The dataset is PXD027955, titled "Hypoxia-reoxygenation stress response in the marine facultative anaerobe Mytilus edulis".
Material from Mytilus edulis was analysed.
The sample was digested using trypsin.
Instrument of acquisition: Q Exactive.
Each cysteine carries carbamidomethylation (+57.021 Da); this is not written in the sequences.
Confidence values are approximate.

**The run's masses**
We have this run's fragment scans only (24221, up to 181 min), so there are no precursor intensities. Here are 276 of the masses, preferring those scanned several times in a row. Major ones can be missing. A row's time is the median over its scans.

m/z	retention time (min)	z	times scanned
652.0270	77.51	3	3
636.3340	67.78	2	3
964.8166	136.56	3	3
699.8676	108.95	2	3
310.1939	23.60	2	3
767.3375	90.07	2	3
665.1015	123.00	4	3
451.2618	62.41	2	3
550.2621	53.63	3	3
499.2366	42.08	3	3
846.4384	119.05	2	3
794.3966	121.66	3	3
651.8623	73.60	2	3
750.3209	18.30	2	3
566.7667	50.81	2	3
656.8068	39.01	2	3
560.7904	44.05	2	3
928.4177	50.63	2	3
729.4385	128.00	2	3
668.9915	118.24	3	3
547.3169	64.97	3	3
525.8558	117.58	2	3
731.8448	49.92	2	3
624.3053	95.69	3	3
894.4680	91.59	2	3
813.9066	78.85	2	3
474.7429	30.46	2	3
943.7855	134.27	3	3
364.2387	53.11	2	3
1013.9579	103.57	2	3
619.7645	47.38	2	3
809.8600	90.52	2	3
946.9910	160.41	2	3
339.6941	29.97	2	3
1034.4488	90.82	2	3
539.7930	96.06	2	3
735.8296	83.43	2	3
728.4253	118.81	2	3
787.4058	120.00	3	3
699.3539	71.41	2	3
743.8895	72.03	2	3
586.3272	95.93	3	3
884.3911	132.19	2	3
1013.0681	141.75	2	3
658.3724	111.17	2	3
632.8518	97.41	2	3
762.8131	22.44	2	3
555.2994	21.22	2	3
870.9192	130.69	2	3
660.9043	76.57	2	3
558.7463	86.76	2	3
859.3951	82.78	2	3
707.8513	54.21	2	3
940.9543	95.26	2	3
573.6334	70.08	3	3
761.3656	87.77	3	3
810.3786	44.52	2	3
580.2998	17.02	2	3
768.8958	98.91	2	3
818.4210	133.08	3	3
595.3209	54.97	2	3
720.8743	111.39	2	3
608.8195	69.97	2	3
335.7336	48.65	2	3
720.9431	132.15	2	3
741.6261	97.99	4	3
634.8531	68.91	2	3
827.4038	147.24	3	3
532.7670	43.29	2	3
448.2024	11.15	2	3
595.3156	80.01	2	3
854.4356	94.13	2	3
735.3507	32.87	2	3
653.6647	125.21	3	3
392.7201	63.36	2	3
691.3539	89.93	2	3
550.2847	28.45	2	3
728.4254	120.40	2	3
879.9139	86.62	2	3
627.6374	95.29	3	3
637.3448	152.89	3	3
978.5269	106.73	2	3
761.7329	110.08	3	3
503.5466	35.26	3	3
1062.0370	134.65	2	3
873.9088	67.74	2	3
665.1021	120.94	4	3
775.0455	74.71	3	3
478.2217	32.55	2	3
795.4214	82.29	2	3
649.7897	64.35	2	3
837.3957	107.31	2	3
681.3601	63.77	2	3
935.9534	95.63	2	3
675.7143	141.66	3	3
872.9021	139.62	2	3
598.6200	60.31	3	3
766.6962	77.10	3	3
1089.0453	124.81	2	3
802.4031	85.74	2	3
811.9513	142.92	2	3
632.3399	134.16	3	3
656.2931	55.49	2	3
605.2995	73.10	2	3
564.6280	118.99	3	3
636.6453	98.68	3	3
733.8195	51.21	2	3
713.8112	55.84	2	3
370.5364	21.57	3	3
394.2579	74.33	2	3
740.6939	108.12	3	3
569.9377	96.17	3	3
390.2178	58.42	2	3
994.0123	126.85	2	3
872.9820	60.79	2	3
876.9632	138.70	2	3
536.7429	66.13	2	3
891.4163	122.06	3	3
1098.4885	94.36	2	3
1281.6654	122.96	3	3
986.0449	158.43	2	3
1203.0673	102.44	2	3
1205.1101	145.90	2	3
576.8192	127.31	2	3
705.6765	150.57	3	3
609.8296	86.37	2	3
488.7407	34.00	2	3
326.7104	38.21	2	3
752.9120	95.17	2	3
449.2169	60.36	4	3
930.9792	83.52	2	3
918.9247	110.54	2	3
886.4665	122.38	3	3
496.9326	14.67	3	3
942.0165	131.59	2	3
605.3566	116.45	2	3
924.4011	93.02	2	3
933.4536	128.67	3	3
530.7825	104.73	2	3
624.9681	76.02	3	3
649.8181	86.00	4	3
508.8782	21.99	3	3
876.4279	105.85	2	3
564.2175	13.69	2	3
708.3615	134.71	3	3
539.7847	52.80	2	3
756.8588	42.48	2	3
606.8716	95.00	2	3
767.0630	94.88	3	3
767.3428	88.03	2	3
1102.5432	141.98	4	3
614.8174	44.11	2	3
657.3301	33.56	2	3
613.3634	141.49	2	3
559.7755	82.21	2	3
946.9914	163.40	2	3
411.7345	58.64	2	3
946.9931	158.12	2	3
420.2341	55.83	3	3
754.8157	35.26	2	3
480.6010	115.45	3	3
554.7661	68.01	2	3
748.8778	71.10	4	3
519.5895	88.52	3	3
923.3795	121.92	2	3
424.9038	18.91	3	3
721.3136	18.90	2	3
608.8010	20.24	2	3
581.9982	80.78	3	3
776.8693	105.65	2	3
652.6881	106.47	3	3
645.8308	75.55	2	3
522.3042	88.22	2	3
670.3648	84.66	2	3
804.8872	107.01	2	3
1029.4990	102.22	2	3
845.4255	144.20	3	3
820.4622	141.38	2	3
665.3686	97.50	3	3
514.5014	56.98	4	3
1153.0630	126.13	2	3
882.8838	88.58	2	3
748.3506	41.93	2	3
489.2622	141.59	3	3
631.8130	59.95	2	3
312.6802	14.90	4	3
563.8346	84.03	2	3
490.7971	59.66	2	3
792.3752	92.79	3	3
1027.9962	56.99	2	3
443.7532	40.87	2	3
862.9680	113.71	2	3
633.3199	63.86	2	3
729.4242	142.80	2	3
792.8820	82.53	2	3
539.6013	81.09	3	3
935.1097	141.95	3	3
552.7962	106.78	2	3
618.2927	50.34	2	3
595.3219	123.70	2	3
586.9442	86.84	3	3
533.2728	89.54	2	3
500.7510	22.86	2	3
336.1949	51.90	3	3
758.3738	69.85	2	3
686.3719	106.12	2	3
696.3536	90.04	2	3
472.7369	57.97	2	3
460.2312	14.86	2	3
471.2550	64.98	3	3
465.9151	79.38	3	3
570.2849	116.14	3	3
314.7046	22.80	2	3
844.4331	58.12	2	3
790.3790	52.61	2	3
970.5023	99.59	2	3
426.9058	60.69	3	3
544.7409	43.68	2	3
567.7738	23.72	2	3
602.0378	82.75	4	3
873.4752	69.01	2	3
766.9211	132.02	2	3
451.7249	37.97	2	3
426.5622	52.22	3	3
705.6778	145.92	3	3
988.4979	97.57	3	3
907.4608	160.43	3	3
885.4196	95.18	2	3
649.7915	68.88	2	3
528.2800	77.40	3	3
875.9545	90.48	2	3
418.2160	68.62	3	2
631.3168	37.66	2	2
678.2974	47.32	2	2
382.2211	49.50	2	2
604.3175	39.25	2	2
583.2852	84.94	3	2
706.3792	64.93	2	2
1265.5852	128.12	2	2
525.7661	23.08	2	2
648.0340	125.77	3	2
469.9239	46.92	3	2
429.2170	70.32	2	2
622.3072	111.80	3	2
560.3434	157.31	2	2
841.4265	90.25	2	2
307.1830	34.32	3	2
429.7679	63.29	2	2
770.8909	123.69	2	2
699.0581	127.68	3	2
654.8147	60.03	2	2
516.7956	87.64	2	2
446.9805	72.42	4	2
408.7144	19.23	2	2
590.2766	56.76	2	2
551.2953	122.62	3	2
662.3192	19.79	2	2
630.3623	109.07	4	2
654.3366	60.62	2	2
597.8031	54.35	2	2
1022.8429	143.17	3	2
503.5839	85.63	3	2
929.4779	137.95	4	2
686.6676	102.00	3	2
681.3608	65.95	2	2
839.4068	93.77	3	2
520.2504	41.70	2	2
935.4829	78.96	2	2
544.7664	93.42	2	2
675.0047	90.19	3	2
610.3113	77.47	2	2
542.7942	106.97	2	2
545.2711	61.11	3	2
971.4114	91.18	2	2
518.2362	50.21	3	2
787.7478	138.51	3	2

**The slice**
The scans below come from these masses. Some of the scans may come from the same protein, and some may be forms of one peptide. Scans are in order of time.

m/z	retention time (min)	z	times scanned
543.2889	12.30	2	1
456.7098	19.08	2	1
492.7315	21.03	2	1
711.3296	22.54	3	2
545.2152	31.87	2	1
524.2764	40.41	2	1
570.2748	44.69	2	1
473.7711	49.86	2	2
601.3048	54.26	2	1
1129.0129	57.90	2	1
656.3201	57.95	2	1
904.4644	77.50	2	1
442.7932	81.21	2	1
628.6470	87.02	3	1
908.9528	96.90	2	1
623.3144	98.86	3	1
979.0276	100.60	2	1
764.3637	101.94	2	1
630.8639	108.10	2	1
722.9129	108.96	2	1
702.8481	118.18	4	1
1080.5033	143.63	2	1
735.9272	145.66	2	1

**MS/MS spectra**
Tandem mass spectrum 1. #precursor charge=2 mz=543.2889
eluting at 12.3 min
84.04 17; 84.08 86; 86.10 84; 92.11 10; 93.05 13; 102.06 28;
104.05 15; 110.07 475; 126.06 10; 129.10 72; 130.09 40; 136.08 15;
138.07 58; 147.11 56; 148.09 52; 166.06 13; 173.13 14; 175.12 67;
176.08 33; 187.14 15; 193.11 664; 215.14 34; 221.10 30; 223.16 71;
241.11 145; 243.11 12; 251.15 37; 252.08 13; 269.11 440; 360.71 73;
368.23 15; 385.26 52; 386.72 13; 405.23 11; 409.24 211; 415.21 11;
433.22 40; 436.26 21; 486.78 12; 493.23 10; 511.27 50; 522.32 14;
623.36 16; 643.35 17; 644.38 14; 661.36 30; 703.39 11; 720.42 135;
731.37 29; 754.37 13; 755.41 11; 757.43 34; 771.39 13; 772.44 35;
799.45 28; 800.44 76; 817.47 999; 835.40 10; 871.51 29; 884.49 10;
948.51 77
Identified fragments: 86.10 is immonium L/I; 104.05 is immonium M; 110.07 is immonium H; 175.12 is y1+; 241.11 is a2+; 269.11 is b2+; 360.71 is y6++; 368.23 is y3-NH3+; 385.26 is y3+; 409.24 is y7++; 433.22 is PPTH internal; 522.32 is y4+; 623.36 is y5+; 703.39 is y6-NH3+; 720.42 is y6+; 799.45 is y7-H2O+; 800.44 is y7-NH3+; 817.47 is y7+; 948.51 is y8+
Proposed sequence: HMPPTHPIR, high
From: YWHAB_Q_Z (MEDL_691, A0A8S3PR18)

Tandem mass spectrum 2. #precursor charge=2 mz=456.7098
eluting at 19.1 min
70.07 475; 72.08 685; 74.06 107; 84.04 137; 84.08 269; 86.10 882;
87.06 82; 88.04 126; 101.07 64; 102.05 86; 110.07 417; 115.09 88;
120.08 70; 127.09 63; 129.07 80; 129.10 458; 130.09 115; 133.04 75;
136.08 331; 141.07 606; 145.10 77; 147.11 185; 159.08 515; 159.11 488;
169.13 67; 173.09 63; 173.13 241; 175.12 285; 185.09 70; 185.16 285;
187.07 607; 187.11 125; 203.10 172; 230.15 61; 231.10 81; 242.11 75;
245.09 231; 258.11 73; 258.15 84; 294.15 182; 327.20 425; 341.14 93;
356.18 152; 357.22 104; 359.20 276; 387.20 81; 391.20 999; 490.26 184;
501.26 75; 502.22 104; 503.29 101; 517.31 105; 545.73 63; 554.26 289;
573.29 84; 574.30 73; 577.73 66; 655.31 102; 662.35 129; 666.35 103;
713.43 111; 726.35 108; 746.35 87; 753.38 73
Identified fragments: 70.07 is immonium P; 74.06 is immonium T; 84.08 is immonium K-NH3; 88.04 is immonium D; 129.10 is y1-H2O+; 130.09 is y1-NH3+; 136.08 is immonium Y; 147.11 is y1+; 159.08 is a2+; 187.07 is b2+; 230.15 is y2-CH4SO+; 258.11 is b3+; 294.15 is y2+; 327.20 is y3-CH4SO+; 341.14 is b4-H2O+; 391.20 is y3+; 490.26 is y4-CH4SO+; 554.26 is y4+; 655.31 is y5+; 662.35 is y6-CH4SO+; 726.35 is y6+
Proposed sequence: ADATYPM(ox)K, high
From: Dolichyl-diphosphooligosaccharide--protein glycosyltransferase subunit STT3A (MEDL_68495, A0A8S3VH14)

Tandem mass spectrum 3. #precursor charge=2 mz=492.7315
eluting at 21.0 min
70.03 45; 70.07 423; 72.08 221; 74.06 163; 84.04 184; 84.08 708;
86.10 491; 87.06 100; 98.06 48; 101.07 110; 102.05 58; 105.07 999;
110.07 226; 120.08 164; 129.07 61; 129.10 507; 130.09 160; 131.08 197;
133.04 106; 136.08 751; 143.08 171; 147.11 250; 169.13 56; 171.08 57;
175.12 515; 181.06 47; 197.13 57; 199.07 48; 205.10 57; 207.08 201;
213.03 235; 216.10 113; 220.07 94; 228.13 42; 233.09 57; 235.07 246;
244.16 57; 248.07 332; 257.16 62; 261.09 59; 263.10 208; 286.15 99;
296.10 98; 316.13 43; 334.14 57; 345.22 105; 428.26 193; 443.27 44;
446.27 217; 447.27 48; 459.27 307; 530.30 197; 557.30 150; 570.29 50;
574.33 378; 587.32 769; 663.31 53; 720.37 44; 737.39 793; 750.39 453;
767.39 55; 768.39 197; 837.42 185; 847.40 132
Identified fragments: 72.08 is immonium V; 84.04 is immonium Q-NH3; 101.07 is immonium Q; 136.08 is immonium Y; 171.08 is b2-CH4SO+; 175.12 is y1+; 207.08 is a2+; 228.13 is AGV internal; 235.07 is b2+; 286.15 is y2-NH3+; 334.14 is b3-CH4SO+; 459.27 is y4+; 530.30 is y5+; 570.29 is y6-NH3+; 587.32 is y6+; 750.39 is y7+; 837.42 is y8+
Proposed sequence: M(ox)SYGAGVQR, high
From: 3'(2'),5'-bisphosphate nucleotidase 1 (MEDL_40143, A0A8S3TD23)

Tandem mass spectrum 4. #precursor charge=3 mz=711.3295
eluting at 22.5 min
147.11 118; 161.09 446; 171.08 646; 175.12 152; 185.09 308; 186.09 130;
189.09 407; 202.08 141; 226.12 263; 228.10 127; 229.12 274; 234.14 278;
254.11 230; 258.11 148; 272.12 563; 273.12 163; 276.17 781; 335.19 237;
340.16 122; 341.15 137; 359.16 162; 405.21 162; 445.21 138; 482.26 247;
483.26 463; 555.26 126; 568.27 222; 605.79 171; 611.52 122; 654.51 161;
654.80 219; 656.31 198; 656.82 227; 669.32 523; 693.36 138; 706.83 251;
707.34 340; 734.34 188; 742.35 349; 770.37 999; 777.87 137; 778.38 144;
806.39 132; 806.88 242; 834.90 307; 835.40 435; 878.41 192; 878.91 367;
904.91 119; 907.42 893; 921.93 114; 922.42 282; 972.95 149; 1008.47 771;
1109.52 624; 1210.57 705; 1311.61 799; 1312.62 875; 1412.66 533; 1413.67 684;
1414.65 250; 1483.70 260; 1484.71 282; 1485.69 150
Identified fragments: 161.09 is a2+; 171.08 is b2-H2O+; 175.12 is y1+; 186.09 is GGA internal; 189.09 is b2+; 202.08 is SGG internal; 272.12 is b3-H2O+; 276.17 is y2+; 340.16 is TTH internal; 359.16 is b4-H2O+; 405.21 is y3+; 445.21 is y7-H2O++; 555.26 is y9++; 568.27 is y4+; 605.79 is y10++; 656.31 is y11++; 656.82 is y11++ M+1; 669.32 is y5+; 706.83 is y12++; 707.34 is y12++ M+1; 742.35 is y13++; 770.37 is y6+; 777.87 is y14++; 778.38 is y14++ M+1; 806.39 is y15++; 806.88 is y15++ M+1; 834.90 is y16++; 835.40 is y16++ M+1; 878.41 is y17++; 878.91 is y17++ M+1; 907.42 is y7+; 921.93 is y18++; 1008.47 is y8+; 1109.52 is y9+; 1210.57 is y10+; 1311.61 is y11+; 1312.62 is y11+ M+1; 1412.66 is y12+; 1413.67 is y12+ M+1; 1483.70 is y13+; 1484.71 is y13+ M+1
Proposed sequence: STTSSGGAATTTTTHTTYETR, high
From: C2H2-type domain-containing protein (MEDL_7417, A0A8S3QA88)

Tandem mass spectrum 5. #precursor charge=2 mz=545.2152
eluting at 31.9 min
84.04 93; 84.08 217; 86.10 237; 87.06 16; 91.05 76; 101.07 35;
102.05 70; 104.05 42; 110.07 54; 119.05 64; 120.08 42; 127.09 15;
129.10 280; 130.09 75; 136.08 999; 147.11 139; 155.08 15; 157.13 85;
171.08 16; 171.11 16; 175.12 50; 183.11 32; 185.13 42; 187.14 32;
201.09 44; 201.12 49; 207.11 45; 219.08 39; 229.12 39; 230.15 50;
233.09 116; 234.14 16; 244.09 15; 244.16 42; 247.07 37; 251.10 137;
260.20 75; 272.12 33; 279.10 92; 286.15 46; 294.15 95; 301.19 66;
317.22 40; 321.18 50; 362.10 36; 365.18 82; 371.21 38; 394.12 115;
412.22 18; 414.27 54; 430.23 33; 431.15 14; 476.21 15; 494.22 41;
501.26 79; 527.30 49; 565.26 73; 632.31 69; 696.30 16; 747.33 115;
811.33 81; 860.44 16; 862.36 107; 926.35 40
Identified fragments: 84.04 is immonium E-H2O; 84.08 is immonium K-NH3; 102.05 is immonium E; 104.05 is immonium M; 129.10 is y1-H2O+; 130.09 is y1-NH3+; 136.08 is immonium Y; 147.11 is y1+; 201.09 is AE internal; 219.08 is AM(ox) internal; 230.15 is y2-CH4SO+; 247.07 is DM internal; 251.10 is a2+; 272.12 is AEA internal; 279.10 is b2+; 294.15 is y2+; 301.19 is y3-CH4SO+; 362.10 is DDM internal; 365.18 is y3+; 394.12 is b3+; 430.23 is y4-CH4SO+; 476.21 is y4-H2O+; 494.22 is y4+; 501.26 is y5-CH4SO+; 565.26 is y5+; 632.31 is y6-CH4SO+; 696.30 is y6+; 747.33 is y7-CH4SO+; 811.33 is y7+; 862.36 is y8-CH4SO+; 926.35 is y8+
Proposed sequence: YDDMAEAM(ox)K, high
From: YWHAB_Q_Z (MEDL_691, A0A8S3PR18)

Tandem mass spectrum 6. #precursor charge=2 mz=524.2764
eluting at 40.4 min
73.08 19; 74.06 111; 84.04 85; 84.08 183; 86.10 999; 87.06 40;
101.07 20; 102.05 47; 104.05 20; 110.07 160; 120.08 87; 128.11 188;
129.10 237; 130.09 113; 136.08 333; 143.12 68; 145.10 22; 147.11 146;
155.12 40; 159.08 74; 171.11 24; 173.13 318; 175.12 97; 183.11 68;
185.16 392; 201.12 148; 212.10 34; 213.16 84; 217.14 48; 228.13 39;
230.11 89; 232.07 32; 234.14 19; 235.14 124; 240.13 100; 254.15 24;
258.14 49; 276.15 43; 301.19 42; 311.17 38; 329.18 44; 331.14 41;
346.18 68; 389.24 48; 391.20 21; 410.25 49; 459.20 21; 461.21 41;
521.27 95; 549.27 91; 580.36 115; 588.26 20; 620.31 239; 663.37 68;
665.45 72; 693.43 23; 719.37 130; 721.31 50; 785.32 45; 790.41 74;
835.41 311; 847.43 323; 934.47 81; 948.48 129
Identified fragments: 74.06 is immonium T; 84.04 is immonium E-H2O; 84.08 is immonium K-NH3; 86.10 is immonium L/I; 102.05 is immonium E; 129.10 is y1-H2O+; 130.09 is y1-NH3+; 143.12 is AV-CO internal; 147.11 is y1+; 159.08 is TG internal; 171.11 is AV internal; 173.13 is a2+; 183.11 is b2-H2O+; 201.12 is b2+; 212.10 is TGA-H2O internal; 228.13 is GAV internal; 230.11 is TGA internal; 232.07 is AC internal; 240.13 is b3-H2O+; 258.14 is b3+; 276.15 is y2+; 301.19 is a4+; 311.17 is b4-H2O+; 329.18 is b4+; 331.14 is VAC internal; 389.24 is y3+; 549.27 is y4+; 620.31 is y5+; 719.37 is y6+; 790.41 is y7+; 847.43 is y8+; 948.48 is y9+
Proposed sequence: VTGAVACLEK, high
From: NOMO fifth transthyretin-like domain-containing protein (MEDL_7941, A0A8S3QCE9)

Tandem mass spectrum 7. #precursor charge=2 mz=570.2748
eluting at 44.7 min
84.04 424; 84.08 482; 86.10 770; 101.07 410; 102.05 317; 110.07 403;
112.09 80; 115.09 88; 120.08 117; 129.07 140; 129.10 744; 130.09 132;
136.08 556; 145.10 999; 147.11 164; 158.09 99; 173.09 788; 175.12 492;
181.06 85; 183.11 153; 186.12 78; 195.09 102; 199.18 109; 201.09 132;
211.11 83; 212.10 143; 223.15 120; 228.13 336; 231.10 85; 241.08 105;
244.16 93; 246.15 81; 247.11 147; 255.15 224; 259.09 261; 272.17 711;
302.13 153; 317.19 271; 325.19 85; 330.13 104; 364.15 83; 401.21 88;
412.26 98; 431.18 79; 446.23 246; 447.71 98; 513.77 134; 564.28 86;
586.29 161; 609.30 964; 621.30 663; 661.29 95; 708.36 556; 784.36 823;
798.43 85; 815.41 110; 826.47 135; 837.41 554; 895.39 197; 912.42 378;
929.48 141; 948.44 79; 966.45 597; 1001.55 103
Identified fragments: 84.04 is immonium E-H2O; 101.07 is a2+; 102.05 is immonium E; 112.09 is immonium R-NH3; 129.07 is b2+; 136.08 is immonium Y; 158.09 is y1-NH3+; 175.12 is y1+; 228.13 is b3+; 255.15 is y2-NH3+; 272.17 is y2+; 401.21 is y3+; 447.71 is y7-H2O++; 564.28 is y4+; 621.30 is y5+; 784.36 is y6+; 895.39 is y7-NH3+; 912.42 is y7+
Proposed sequence: GAVQYGYEPR, high
From: Uncharacterized protein (MEDL_21024, A0A8S3RK19)
Likely interfering peptide: TAEEVYEAAR (2+, m/z 569.77): 173.09 is b2+; 246.15 is y2+; 302.13 is b3+; 317.19 is y3+; 431.18 is b4+; 446.23 is y4+; 609.30 is y5+; 708.36 is y6+; 837.41 is y7+; 966.45 is y8+

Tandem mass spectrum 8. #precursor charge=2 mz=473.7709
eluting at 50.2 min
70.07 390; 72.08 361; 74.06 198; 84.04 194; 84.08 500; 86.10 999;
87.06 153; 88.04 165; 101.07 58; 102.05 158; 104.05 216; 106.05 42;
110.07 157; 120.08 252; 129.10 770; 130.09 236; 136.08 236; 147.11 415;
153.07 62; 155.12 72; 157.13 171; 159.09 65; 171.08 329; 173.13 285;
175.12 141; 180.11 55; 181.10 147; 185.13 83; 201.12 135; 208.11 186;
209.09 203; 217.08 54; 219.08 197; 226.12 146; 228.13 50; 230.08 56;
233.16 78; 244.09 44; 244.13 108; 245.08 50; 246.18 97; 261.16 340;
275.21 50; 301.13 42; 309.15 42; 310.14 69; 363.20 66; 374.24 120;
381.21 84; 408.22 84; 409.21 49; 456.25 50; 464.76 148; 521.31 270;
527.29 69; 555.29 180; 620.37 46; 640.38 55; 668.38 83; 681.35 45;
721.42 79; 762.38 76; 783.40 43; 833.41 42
Identified fragments: 70.07 is immonium P; 72.08 is immonium V; 74.06 is immonium T; 84.04 is immonium Q-NH3; 84.08 is immonium K-NH3; 86.10 is immonium L/I; 87.06 is immonium N; 101.07 is a1+; 120.08 is immonium F; 129.10 is y1-H2O+; 130.09 is y1-NH3+; 147.11 is y1+; 173.13 is TV-CO internal; 201.12 is TV internal; 208.11 is b2-H2O+; 209.09 is b2-NH3+; 226.12 is b2+; 228.13 is LN internal; 244.13 is y2-NH3+; 261.16 is y2+; 309.15 is b3-H2O+; 310.14 is b3-NH3+; 374.24 is y3+; 408.22 is b4-H2O+; 409.21 is b4-NH3+; 464.76 is prec-H2O++; 521.31 is y4+; 555.29 is b5-H2O+; 620.37 is y5+; 721.42 is y6+; 783.40 is b7-NH3+
Proposed sequence: QPTVFLNK, high
From: Small ribosomal subunit protein uS17 (MEDL_13170, A0A8S3QVD1)

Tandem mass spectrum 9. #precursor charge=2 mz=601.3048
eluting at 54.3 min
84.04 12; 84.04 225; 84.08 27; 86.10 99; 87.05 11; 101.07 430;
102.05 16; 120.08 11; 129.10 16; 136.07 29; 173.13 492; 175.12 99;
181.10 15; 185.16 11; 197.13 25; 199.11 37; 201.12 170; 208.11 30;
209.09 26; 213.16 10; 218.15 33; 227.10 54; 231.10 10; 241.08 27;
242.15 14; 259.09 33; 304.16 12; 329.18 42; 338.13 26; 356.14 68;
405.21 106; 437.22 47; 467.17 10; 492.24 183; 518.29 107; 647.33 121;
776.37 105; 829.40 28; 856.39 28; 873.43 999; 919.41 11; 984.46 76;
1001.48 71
Identified fragments: 84.04 is immonium E-H2O; 86.10 is immonium L/I; 101.07 is immonium Q; 102.05 is immonium E; 173.13 is a2+; 175.12 is y1+; 199.11 is PE-CO internal; 201.12 is b2+; 209.09 is PE-H2O internal; 227.10 is PE internal; 231.10 is TE internal; 241.08 is EE-H2O internal; 242.15 is LQ internal; 259.09 is EE internal; 304.16 is y2+; 329.18 is b3+; 338.13 is PEE-H2O internal; 356.14 is PEE internal; 405.21 is y3+; 437.22 is y7++; 492.24 is y8-H2O++; 518.29 is y4+; 647.33 is y5+; 776.37 is y6+; 856.39 is y7-NH3+; 873.43 is y7+; 984.46 is y8-NH3+; 1001.48 is y8+
Proposed sequence: SLQPEEITER, high
From: Acyl carrier protein (MEDL_20034, A0A8S3RL78)

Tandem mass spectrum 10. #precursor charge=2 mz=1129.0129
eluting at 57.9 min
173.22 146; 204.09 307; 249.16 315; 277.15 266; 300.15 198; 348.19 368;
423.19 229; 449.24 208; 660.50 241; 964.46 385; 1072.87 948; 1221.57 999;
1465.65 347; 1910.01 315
Identified fragments: 249.16 is a2+; 277.15 is b2+; 300.15 is AEV internal; 348.19 is b3+; 423.19 is y3+; 964.46 is y8+; 1221.57 is y11+; 1465.65 is y13+
Proposed sequence: YLAEVTDEDGAEGKQEVM(ox)EK, fairly high
From: YWHAB_Q_Z (MEDL_691, A0A8S3PR18)

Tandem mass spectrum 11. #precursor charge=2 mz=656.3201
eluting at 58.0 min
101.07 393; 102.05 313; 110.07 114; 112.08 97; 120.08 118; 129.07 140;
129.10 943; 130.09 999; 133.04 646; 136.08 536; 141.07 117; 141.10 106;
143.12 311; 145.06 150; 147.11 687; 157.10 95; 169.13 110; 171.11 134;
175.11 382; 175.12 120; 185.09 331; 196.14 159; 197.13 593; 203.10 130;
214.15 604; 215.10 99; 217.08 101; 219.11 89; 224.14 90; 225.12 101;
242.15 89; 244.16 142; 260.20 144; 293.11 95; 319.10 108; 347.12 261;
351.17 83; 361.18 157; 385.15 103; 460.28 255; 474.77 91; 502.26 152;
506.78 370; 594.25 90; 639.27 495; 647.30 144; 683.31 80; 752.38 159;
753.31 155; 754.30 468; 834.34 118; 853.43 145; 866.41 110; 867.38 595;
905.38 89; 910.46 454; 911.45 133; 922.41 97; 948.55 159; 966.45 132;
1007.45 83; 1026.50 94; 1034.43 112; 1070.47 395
Identified fragments: 101.07 is a1+; 102.05 is immonium E; 129.10 is y1-H2O+; 130.09 is y1-NH3+; 133.04 is immonium C(cam); 136.08 is immonium Y; 147.11 is y1+; 214.15 is a2+; 224.14 is b2-H2O+; 225.12 is b2-NH3+; 242.15 is b2+; 260.20 is y2+; 319.10 is CGT internal; 385.15 is b3-NH3+; 460.28 is y4+; 647.30 is prec-H2O++; 752.38 is y6+; 834.34 is b7-H2O+; 853.43 is y7+; 905.38 is b8-H2O+; 910.46 is y8+; 1034.43 is b9-H2O+; 1070.47 is y9+
Proposed sequence: QLCGTYEAELK, fairly high
From: PSMD12 (MEDL_23146, A0A8S3RQD4)

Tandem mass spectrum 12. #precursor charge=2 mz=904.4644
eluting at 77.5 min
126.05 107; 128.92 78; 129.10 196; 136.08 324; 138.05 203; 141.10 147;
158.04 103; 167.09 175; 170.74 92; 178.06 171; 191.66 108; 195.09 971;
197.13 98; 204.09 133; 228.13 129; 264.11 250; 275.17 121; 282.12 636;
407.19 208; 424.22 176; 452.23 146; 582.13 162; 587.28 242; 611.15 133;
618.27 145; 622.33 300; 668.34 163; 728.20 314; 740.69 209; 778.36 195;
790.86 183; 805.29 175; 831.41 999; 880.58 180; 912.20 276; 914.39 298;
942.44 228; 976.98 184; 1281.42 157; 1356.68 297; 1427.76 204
Identified fragments: 129.10 is y1-H2O+; 136.08 is immonium Y; 167.09 is a2+; 195.09 is b2+; 264.11 is b3-H2O+; 282.12 is b3+; 407.19 is y3-NH3+; 424.22 is y3+; 452.23 is b5+; 587.28 is y4+; 622.33 is b7+; 831.41 is y6+; 942.44 is y7-NH3+; 1356.68 is y11+
Proposed sequence: GHSVAGIINQPFYNYK, fairly high
From: 3'(2'),5'-bisphosphate nucleotidase 1 (MEDL_40143, A0A8S3TD23)

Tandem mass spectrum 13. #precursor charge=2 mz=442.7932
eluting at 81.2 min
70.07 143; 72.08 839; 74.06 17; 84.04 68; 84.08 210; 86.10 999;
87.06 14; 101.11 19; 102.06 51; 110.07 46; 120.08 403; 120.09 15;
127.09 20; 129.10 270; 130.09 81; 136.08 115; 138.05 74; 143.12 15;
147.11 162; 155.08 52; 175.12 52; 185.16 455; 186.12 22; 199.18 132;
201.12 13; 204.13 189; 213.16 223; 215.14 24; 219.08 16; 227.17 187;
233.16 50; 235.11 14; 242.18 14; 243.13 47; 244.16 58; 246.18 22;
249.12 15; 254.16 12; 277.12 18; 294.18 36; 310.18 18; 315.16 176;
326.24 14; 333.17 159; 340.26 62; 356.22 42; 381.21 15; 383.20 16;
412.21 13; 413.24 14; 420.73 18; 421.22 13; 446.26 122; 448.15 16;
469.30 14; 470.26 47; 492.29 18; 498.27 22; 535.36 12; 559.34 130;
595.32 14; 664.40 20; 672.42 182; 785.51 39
Identified fragments: 72.08 is immonium V; 84.04 is immonium E-H2O; 84.08 is immonium K-NH3; 86.10 is immonium L/I; 101.11 is immonium K; 102.06 is immonium E; 129.10 is y1-H2O+; 130.09 is y1-NH3+; 147.11 is y1+; 185.16 is a2+; 186.12 is y2-H2O+; 199.18 is LL-CO internal; 204.13 is y2+; 213.16 is b2+; 215.14 is IE-CO internal; 227.17 is LL internal; 243.13 is IE internal; 315.16 is y3-H2O+; 326.24 is b3+; 333.17 is y3+; 340.26 is LLL internal; 356.22 is LIE internal; 446.26 is y4+; 469.30 is LLIE internal; 559.34 is y5+; 672.42 is y6+; 785.51 is y7+
Proposed sequence: VLLLIEGK, high
From: 3'(2'),5'-bisphosphate nucleotidase 1 (MEDL_40143, A0A8S3TD23)

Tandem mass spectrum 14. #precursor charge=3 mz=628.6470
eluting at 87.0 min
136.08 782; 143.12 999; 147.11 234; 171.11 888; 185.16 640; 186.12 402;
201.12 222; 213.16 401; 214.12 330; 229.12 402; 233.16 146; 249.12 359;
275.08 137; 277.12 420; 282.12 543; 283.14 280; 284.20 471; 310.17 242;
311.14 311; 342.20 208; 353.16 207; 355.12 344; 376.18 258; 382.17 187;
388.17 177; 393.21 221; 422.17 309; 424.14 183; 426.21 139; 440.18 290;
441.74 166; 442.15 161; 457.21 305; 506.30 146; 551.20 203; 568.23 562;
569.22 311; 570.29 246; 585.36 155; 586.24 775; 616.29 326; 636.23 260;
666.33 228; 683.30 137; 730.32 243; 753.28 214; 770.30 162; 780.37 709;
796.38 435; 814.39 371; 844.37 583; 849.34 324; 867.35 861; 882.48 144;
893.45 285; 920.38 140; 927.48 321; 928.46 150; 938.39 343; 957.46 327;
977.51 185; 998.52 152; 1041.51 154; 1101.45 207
Identified fragments: 136.08 is immonium Y; 147.11 is y1+; 201.12 is a2+; 229.12 is b2+; 310.17 is y2+; 388.17 is LNC internal; 393.21 is y3-CH4SO+; 440.18 is y3-NH3+; 457.21 is y3+; 506.30 is y4-CH4SO+; 570.29 is y4+; 616.29 is b6+; 730.32 is y5+; 780.37 is y6-CH4SO+; 796.38 is b8-H2O+; 814.39 is b8+; 844.37 is y6+; 893.45 is y7-CH4SO+; 927.48 is b9+
Proposed sequence: IDKDGSPTLLNCLM(ox)YK, high
From: Dolichyl-diphosphooligosaccharide--protein glycosyltransferase subunit STT3A (MEDL_68495, A0A8S3VH14)

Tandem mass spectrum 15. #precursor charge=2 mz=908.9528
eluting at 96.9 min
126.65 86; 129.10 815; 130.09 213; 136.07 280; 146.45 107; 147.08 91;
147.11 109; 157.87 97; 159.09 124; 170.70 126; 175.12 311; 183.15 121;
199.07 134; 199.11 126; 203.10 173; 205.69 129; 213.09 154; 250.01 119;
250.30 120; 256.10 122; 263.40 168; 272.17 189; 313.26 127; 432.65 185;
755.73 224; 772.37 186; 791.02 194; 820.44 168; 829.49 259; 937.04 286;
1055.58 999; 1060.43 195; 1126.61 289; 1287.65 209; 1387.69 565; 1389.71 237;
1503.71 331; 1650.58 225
Identified fragments: 159.09 is immonium W; 175.12 is y1+; 829.49 is y9+; 1055.58 is y11+; 1126.61 is y12+; 1387.69 is y14+
Proposed sequence: KWDTCAPESVLAAVGGR, fairly high
From: 3'(2'),5'-bisphosphate nucleotidase 1 (MEDL_40143, A0A8S3TD23)

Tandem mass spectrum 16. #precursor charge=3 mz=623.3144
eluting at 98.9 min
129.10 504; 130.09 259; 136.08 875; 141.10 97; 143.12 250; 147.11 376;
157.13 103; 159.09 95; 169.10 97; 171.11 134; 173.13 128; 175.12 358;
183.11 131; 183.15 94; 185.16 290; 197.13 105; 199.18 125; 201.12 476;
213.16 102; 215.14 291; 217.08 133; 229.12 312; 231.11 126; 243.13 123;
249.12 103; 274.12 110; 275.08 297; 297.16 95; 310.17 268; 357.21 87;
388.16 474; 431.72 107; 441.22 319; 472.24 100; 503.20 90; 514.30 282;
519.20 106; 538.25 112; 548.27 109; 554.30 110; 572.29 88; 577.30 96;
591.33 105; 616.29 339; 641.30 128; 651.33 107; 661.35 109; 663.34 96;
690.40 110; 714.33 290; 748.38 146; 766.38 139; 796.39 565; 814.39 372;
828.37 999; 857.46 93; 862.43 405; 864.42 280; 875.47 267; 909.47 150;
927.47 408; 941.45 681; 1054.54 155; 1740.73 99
Relative to scan 14, the neutral mass is about 16.00 Da lighter. Recurring here: that scan's b2+, b6+, b8+, b9+, y1+ and y2+. Shifted by that mass: scan 14's y3+ to 441.22, y4+ to 554.30, y5+ to 714.33, y6+ to 828.37.
Identified fragments: 129.10 is y1-H2O+; 130.09 is y1-NH3+; 136.08 is immonium Y; 147.11 is y1+; 197.13 is TL-H2O internal; 201.12 is a2+; 215.14 is TL internal; 229.12 is b2+; 274.12 is CL internal; 275.08 is NC internal; 310.17 is y2+; 357.21 is b3+; 388.16 is LNC internal; 441.22 is y3+; 472.24 is b4+; 519.20 is NCLM internal; 554.30 is y4+; 616.29 is b6+; 714.33 is y5+; 796.39 is b8-H2O+; 814.39 is b8+; 828.37 is y6+; 909.47 is b9-H2O+; 927.47 is b9+; 941.45 is y7+; 1054.54 is y8+
Proposed sequence: IDKDGSPTLLNCLMYK, high
From: Dolichyl-diphosphooligosaccharide--protein glycosyltransferase subunit STT3A (MEDL_68495, A0A8S3VH14)

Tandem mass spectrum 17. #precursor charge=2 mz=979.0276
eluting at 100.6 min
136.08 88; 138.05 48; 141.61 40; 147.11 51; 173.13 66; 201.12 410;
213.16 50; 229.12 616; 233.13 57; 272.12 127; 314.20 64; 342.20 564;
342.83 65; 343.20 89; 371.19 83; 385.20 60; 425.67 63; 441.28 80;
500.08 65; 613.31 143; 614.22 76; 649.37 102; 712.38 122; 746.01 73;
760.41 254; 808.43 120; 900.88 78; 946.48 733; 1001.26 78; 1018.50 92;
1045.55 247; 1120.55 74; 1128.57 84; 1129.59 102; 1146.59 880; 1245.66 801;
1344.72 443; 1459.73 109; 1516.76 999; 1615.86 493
Identified fragments: 147.11 is y1+; 201.12 is a2+; 213.16 is IV internal; 229.12 is b2+; 272.12 is VGD internal; 314.20 is a3+; 342.20 is b3+; 371.19 is VGDV internal; 441.28 is b4+; 613.31 is b6+; 712.38 is b7+; 760.41 is y6+; 808.43 is y15++; 946.48 is y8+; 1045.55 is y9+; 1128.57 is y10-H2O+; 1129.59 is y10-NH3+; 1146.59 is y10+; 1245.66 is y11+; 1344.72 is y12+; 1459.73 is y13+; 1516.76 is y14+; 1615.86 is y15+
Proposed sequence: DLIVGDVVTVGECRPLSK, high
From: Small ribosomal subunit protein uS17 (MEDL_13170, A0A8S3QVD1)

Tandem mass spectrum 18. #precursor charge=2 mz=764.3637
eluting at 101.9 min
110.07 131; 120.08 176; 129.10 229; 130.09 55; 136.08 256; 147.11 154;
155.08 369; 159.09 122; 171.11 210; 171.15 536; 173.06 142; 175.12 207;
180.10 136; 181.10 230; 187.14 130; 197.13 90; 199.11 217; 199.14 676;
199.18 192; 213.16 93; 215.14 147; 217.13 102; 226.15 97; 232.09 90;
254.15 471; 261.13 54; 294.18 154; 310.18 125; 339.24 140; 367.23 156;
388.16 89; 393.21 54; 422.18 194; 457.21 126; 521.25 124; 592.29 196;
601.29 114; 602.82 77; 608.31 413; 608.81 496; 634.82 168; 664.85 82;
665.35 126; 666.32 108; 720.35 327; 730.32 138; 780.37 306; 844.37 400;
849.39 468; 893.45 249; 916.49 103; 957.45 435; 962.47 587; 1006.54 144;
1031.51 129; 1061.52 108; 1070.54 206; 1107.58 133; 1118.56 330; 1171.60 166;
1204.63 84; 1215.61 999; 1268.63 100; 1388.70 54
Against scan 14, the neutral mass is about 356.21 Da lighter. Recurring here: scan 14's y1+, y2+, y3+, y5+ and y6+.
Identified fragments: 129.10 is y1-H2O+; 130.09 is y1-NH3+; 136.08 is immonium Y; 147.11 is y1+; 173.06 is b2+; 232.09 is a3+; 310.18 is y2+; 393.21 is y3-CH4SO+; 457.21 is y3+; 602.82 is y10-CH4SO++; 634.82 is y10++; 666.32 is y5-CH4SO+; 730.32 is y5+; 780.37 is y6-CH4SO+; 844.37 is y6+; 893.45 is y7-CH4SO+; 957.45 is y7+; 1006.54 is y8-CH4SO+; 1070.54 is y8+; 1107.58 is y9-CH4SO+; 1204.63 is y10-CH4SO+; 1268.63 is y10+
Proposed sequence: DGSPTLLNCLM(ox)YK, high
From: Dolichyl-diphosphooligosaccharide--protein glycosyltransferase subunit STT3A (MEDL_68495, A0A8S3VH14)

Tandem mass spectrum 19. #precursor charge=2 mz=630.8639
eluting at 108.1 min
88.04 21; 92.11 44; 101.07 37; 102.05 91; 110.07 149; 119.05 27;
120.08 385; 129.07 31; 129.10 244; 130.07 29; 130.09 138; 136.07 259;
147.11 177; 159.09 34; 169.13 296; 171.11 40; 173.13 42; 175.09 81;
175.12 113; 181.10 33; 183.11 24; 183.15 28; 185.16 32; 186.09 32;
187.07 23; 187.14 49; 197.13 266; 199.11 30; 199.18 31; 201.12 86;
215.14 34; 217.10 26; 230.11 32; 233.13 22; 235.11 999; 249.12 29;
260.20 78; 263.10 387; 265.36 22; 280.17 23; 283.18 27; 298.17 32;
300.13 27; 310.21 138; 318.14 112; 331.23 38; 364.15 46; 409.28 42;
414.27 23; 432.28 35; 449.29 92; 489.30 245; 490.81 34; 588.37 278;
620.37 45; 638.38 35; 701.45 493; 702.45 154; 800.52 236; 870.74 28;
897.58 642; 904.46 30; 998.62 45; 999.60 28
Identified fragments: 88.04 is a1+; 120.08 is immonium F; 129.10 is y1-H2O+; 130.09 is y1-NH3+; 147.11 is y1+; 169.13 is PV-CO internal; 171.11 is TP-CO internal; 181.10 is TP-H2O internal; 197.13 is PV internal; 199.11 is TP internal; 230.11 is GTA internal; 235.11 is a2+; 249.12 is FT internal; 260.20 is y2+; 263.10 is b2+; 280.17 is TPV-H2O internal; 298.17 is TPV internal; 310.21 is PVL internal; 331.23 is y3+; 364.15 is b3+; 409.28 is PVLV internal; 414.27 is y4-H2O+; 432.28 is y4+; 449.29 is y9++; 489.30 is y5+; 490.81 is y10-H2O++; 588.37 is y6+; 701.45 is y7+; 800.52 is y8+; 897.58 is y9+; 998.62 is y10+
Proposed sequence: DFTPVLVGTALK, high
From: FusA (MEDL_26918, A0A8S3RVW7)

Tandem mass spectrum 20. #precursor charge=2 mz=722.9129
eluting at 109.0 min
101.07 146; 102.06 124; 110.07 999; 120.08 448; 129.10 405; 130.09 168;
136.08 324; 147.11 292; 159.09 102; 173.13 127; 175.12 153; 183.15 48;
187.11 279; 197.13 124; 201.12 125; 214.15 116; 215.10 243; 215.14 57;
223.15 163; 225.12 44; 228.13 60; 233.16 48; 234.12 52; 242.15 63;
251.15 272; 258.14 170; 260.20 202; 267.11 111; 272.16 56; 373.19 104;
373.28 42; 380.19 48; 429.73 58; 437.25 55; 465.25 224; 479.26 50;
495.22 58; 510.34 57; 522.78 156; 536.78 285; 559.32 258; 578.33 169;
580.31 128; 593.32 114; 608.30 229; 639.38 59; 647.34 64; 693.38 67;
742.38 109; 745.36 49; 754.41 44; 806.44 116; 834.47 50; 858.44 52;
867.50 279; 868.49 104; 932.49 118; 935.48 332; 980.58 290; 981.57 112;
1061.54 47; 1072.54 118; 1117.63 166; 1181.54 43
Identified fragments: 102.06 is immonium E; 110.07 is immonium H; 129.10 is y1-H2O+; 130.09 is y1-NH3+; 147.11 is y1+; 187.11 is a2+; 215.10 is b2+; 223.15 is LH-CO internal; 251.15 is LH internal; 260.20 is y2+; 267.11 is EH internal; 373.28 is y3+; 380.19 is EHL internal; 437.25 is a4+; 465.25 is b4+; 479.26 is HLLD internal; 495.22 is LDEH internal; 510.34 is y4+; 536.78 is b9++; 559.32 is y9++; 578.33 is b5+; 593.32 is b10++; 639.38 is y5+; 754.41 is y6+; 806.44 is b7+; 867.50 is y7+; 935.48 is b8+; 980.58 is y8+; 1072.54 is b9+; 1117.63 is y9+
Proposed sequence: DVLHLLDEHLLK, high
From: YWHAB_Q_Z (MEDL_691, A0A8S3PR18)

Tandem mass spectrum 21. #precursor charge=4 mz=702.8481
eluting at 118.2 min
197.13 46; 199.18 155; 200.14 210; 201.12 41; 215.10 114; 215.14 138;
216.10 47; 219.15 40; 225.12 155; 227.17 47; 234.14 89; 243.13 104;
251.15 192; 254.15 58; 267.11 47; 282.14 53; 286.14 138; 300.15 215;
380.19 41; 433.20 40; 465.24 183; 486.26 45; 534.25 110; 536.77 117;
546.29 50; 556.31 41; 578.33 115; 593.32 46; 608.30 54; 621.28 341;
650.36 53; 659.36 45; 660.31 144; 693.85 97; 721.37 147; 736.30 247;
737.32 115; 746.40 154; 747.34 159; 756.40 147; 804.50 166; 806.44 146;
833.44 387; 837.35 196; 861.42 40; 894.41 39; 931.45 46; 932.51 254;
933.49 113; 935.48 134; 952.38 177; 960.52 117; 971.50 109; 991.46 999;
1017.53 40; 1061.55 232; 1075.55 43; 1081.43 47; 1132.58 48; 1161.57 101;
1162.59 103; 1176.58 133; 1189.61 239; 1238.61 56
Compared with scan 20, the neutral mass is about 1363.55 Da heavier. The peaks in common include that scan's b2+, b4+, b5+, b7+, b8+, b9++ and b10++.
Identified fragments: 215.10 is b2+; 234.14 is y2+; 380.19 is EHL internal; 465.24 is b4+; 534.25 is y5+; 536.77 is b9++; 578.33 is b5+; 593.32 is b10++; 621.28 is y6+; 736.30 is y7+; 806.44 is b7+; 837.35 is y8+; 935.48 is b8+; 952.38 is y9+; 1081.43 is y10+
Proposed sequence: DVLHLLDEHLLKEATEDTDSGNESK, fairly high
From: YWHAB_Q_Z (MEDL_691, A0A8S3PR18)

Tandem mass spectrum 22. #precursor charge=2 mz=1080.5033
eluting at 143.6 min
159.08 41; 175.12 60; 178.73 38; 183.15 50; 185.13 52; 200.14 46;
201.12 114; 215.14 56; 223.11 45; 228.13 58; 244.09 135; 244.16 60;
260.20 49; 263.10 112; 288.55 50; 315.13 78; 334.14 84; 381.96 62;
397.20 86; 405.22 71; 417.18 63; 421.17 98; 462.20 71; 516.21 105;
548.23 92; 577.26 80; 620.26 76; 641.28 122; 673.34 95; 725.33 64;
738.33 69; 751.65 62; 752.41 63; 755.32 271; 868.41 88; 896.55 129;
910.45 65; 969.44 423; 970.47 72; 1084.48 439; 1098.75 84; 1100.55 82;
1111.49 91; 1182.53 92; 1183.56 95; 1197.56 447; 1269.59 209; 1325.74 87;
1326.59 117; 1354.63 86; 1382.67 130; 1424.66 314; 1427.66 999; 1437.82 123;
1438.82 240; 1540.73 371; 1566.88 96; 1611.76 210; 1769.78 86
Identified fragments: 159.08 is b2+; 185.13 is AI internal; 200.14 is LN-CO internal; 215.14 is IT internal; 228.13 is LN internal; 244.09 is DQ internal; 263.10 is FD internal; 315.13 is DQA internal; 334.14 is AFD internal; 397.20 is y3+; 421.17 is b4+; 462.20 is AFDQ internal; 620.26 is b6+; 641.28 is y5+; 755.32 is y6+; 868.41 is y7+; 969.44 is y8+; 1084.48 is y9+; 1197.56 is y10+; 1326.59 is y11+; 1427.66 is y12+; 1540.73 is y13+; 1611.76 is y14+
Proposed sequence: SAFDQAITELDTLNEDSYK, high
From: YWHAB_Q_Z (MEDL_691, A0A8S3PR18)

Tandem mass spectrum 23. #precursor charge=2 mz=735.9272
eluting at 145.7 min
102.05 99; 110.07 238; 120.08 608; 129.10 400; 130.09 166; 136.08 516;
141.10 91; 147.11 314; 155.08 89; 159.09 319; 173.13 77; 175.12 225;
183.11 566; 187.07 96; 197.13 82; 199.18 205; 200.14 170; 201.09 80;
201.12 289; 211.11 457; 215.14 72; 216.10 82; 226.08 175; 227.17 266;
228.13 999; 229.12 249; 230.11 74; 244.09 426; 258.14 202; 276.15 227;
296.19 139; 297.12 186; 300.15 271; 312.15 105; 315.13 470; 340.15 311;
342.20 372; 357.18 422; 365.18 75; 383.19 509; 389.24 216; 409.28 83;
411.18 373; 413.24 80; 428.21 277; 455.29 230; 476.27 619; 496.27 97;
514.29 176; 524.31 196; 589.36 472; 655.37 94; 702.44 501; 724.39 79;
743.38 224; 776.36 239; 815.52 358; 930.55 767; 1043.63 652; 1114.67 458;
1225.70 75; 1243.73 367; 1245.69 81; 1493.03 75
Identified fragments: 102.05 is immonium E; 129.10 is y1-H2O+; 130.09 is y1-NH3+; 147.11 is y1+; 173.13 is LS-CO internal; 183.11 is LS-H2O internal; 199.18 is IL-CO internal; 200.14 is a2+; 201.09 is EA internal; 201.12 is LS internal; 211.11 is b2-NH3+; 216.10 is NE-CO internal; 226.08 is NE-H2O internal; 227.17 is IL internal; 228.13 is b2+; 229.12 is LD internal; 244.09 is NE internal; 258.14 is y2-H2O+; 276.15 is y2+; 297.12 is NEA-H2O internal; 300.15 is ALD internal; 315.13 is NEA internal; 340.15 is b3-NH3+; 342.20 is LDI internal; 357.18 is b3+; 389.24 is y3+; 413.24 is ALDI internal; 428.21 is b4+; 455.29 is LDIL internal; 476.27 is y4+; 589.36 is y5+; 702.44 is y6+; 815.52 is y7+; 930.55 is y8+; 1043.63 is y9+; 1114.67 is y10+; 1225.70 is y11-H2O+
Proposed sequence: LNEALDILLSLEK, high
From: PSMD12 (MEDL_23146, A0A8S3RQD4)

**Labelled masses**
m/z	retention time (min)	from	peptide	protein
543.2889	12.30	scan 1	HMPPTHPIR	YWHAB_Q_Z (A0A8S3PR18)
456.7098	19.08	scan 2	ADATYPM(ox)K	Dolichyl-diphosphooligosaccharide--protein glycosyltransferase subunit STT3A (A0A8S3VH14)
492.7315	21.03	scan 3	M(ox)SYGAGVQR	3'(2'),5'-bisphosphate nucleotidase 1 (A0A8S3TD23)
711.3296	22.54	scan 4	STTSSGGAATTTTTHTTYETR	C2H2-type domain-containing protein (A0A8S3QA88)
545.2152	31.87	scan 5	YDDMAEAM(ox)K	YWHAB_Q_Z (A0A8S3PR18)
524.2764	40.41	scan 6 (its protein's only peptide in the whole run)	VTGAVACLEK	NOMO fifth transthyretin-like domain-containing protein (A0A8S3QCE9) (rests on one peptide)
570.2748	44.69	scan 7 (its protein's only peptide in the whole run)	GAVQYGYEPR	Uncharacterized protein (A0A8S3RK19) (rests on one peptide)
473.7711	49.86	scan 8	QPTVFLNK	Small ribosomal subunit protein uS17 (A0A8S3QVD1)
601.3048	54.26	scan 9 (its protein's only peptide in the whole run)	SLQPEEITER	Acyl carrier protein (A0A8S3RL78) (rests on one peptide)
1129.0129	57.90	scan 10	YLAEVTDEDGAEGKQEVM(ox)EK	YWHAB_Q_Z (A0A8S3PR18)
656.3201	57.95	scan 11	QLCGTYEAELK	PSMD12 (A0A8S3RQD4)
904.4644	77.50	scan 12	GHSVAGIINQPFYNYK	3'(2'),5'-bisphosphate nucleotidase 1 (A0A8S3TD23)
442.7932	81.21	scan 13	VLLLIEGK	3'(2'),5'-bisphosphate nucleotidase 1 (A0A8S3TD23)
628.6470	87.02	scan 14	IDKDGSPTLLNCLM(ox)YK	Dolichyl-diphosphooligosaccharide--protein glycosyltransferase subunit STT3A (A0A8S3VH14)
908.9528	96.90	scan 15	KWDTCAPESVLAAVGGR	3'(2'),5'-bisphosphate nucleotidase 1 (A0A8S3TD23)
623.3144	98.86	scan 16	IDKDGSPTLLNCLMYK	Dolichyl-diphosphooligosaccharide--protein glycosyltransferase subunit STT3A (A0A8S3VH14)
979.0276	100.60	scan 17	DLIVGDVVTVGECRPLSK	Small ribosomal subunit protein uS17 (A0A8S3QVD1)
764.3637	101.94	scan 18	DGSPTLLNCLM(ox)YK	Dolichyl-diphosphooligosaccharide--protein glycosyltransferase subunit STT3A (A0A8S3VH14)
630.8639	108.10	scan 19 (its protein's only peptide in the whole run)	DFTPVLVGTALK	FusA (A0A8S3RVW7) (rests on one peptide)
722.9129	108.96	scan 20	DVLHLLDEHLLK	YWHAB_Q_Z (A0A8S3PR18)
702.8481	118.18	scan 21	DVLHLLDEHLLKEATEDTDSGNESK	YWHAB_Q_Z (A0A8S3PR18)
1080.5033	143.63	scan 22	SAFDQAITELDTLNEDSYK	YWHAB_Q_Z (A0A8S3PR18)
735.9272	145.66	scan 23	LNEALDILLSLEK	PSMD12 (A0A8S3RQD4)

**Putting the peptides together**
- Scans 1, 5, 10, 20, 21 and 22: 6 peptides of YWHAB_Q_Z (MEDL_691, A0A8S3PR18). These scans cover residues 26-34, 103-127, 140-159, 174-182 and 209-227 of its 260 residues.
- Scans 2, 14, 16 and 18: 3 peptides of Dolichyl-diphosphooligosaccharide--protein glycosyltransferase subunit STT3A (MEDL_68495, A0A8S3VH14). These scans cover residues 844-851 and 1024-1039 of its 1100 residues.
- Scans 3, 12, 13 and 15: 4 peptides of 3'(2'),5'-bisphosphate nucleotidase 1 (MEDL_40143, A0A8S3TD23). These scans cover residues 143-158, 225-232, 245-261 and 270-278 of its 365 residues.
- Scans 8 and 17: 2 peptides of Small ribosomal subunit protein uS17 (MEDL_13170, A0A8S3QVD1). These scans cover residues 12-19 and 114-131 of its 202 residues.
- Scans 11 and 23: 2 peptides of PSMD12 (MEDL_23146, A0A8S3RQD4). These scans cover residues 46-58 and 325-335 of its 422 residues.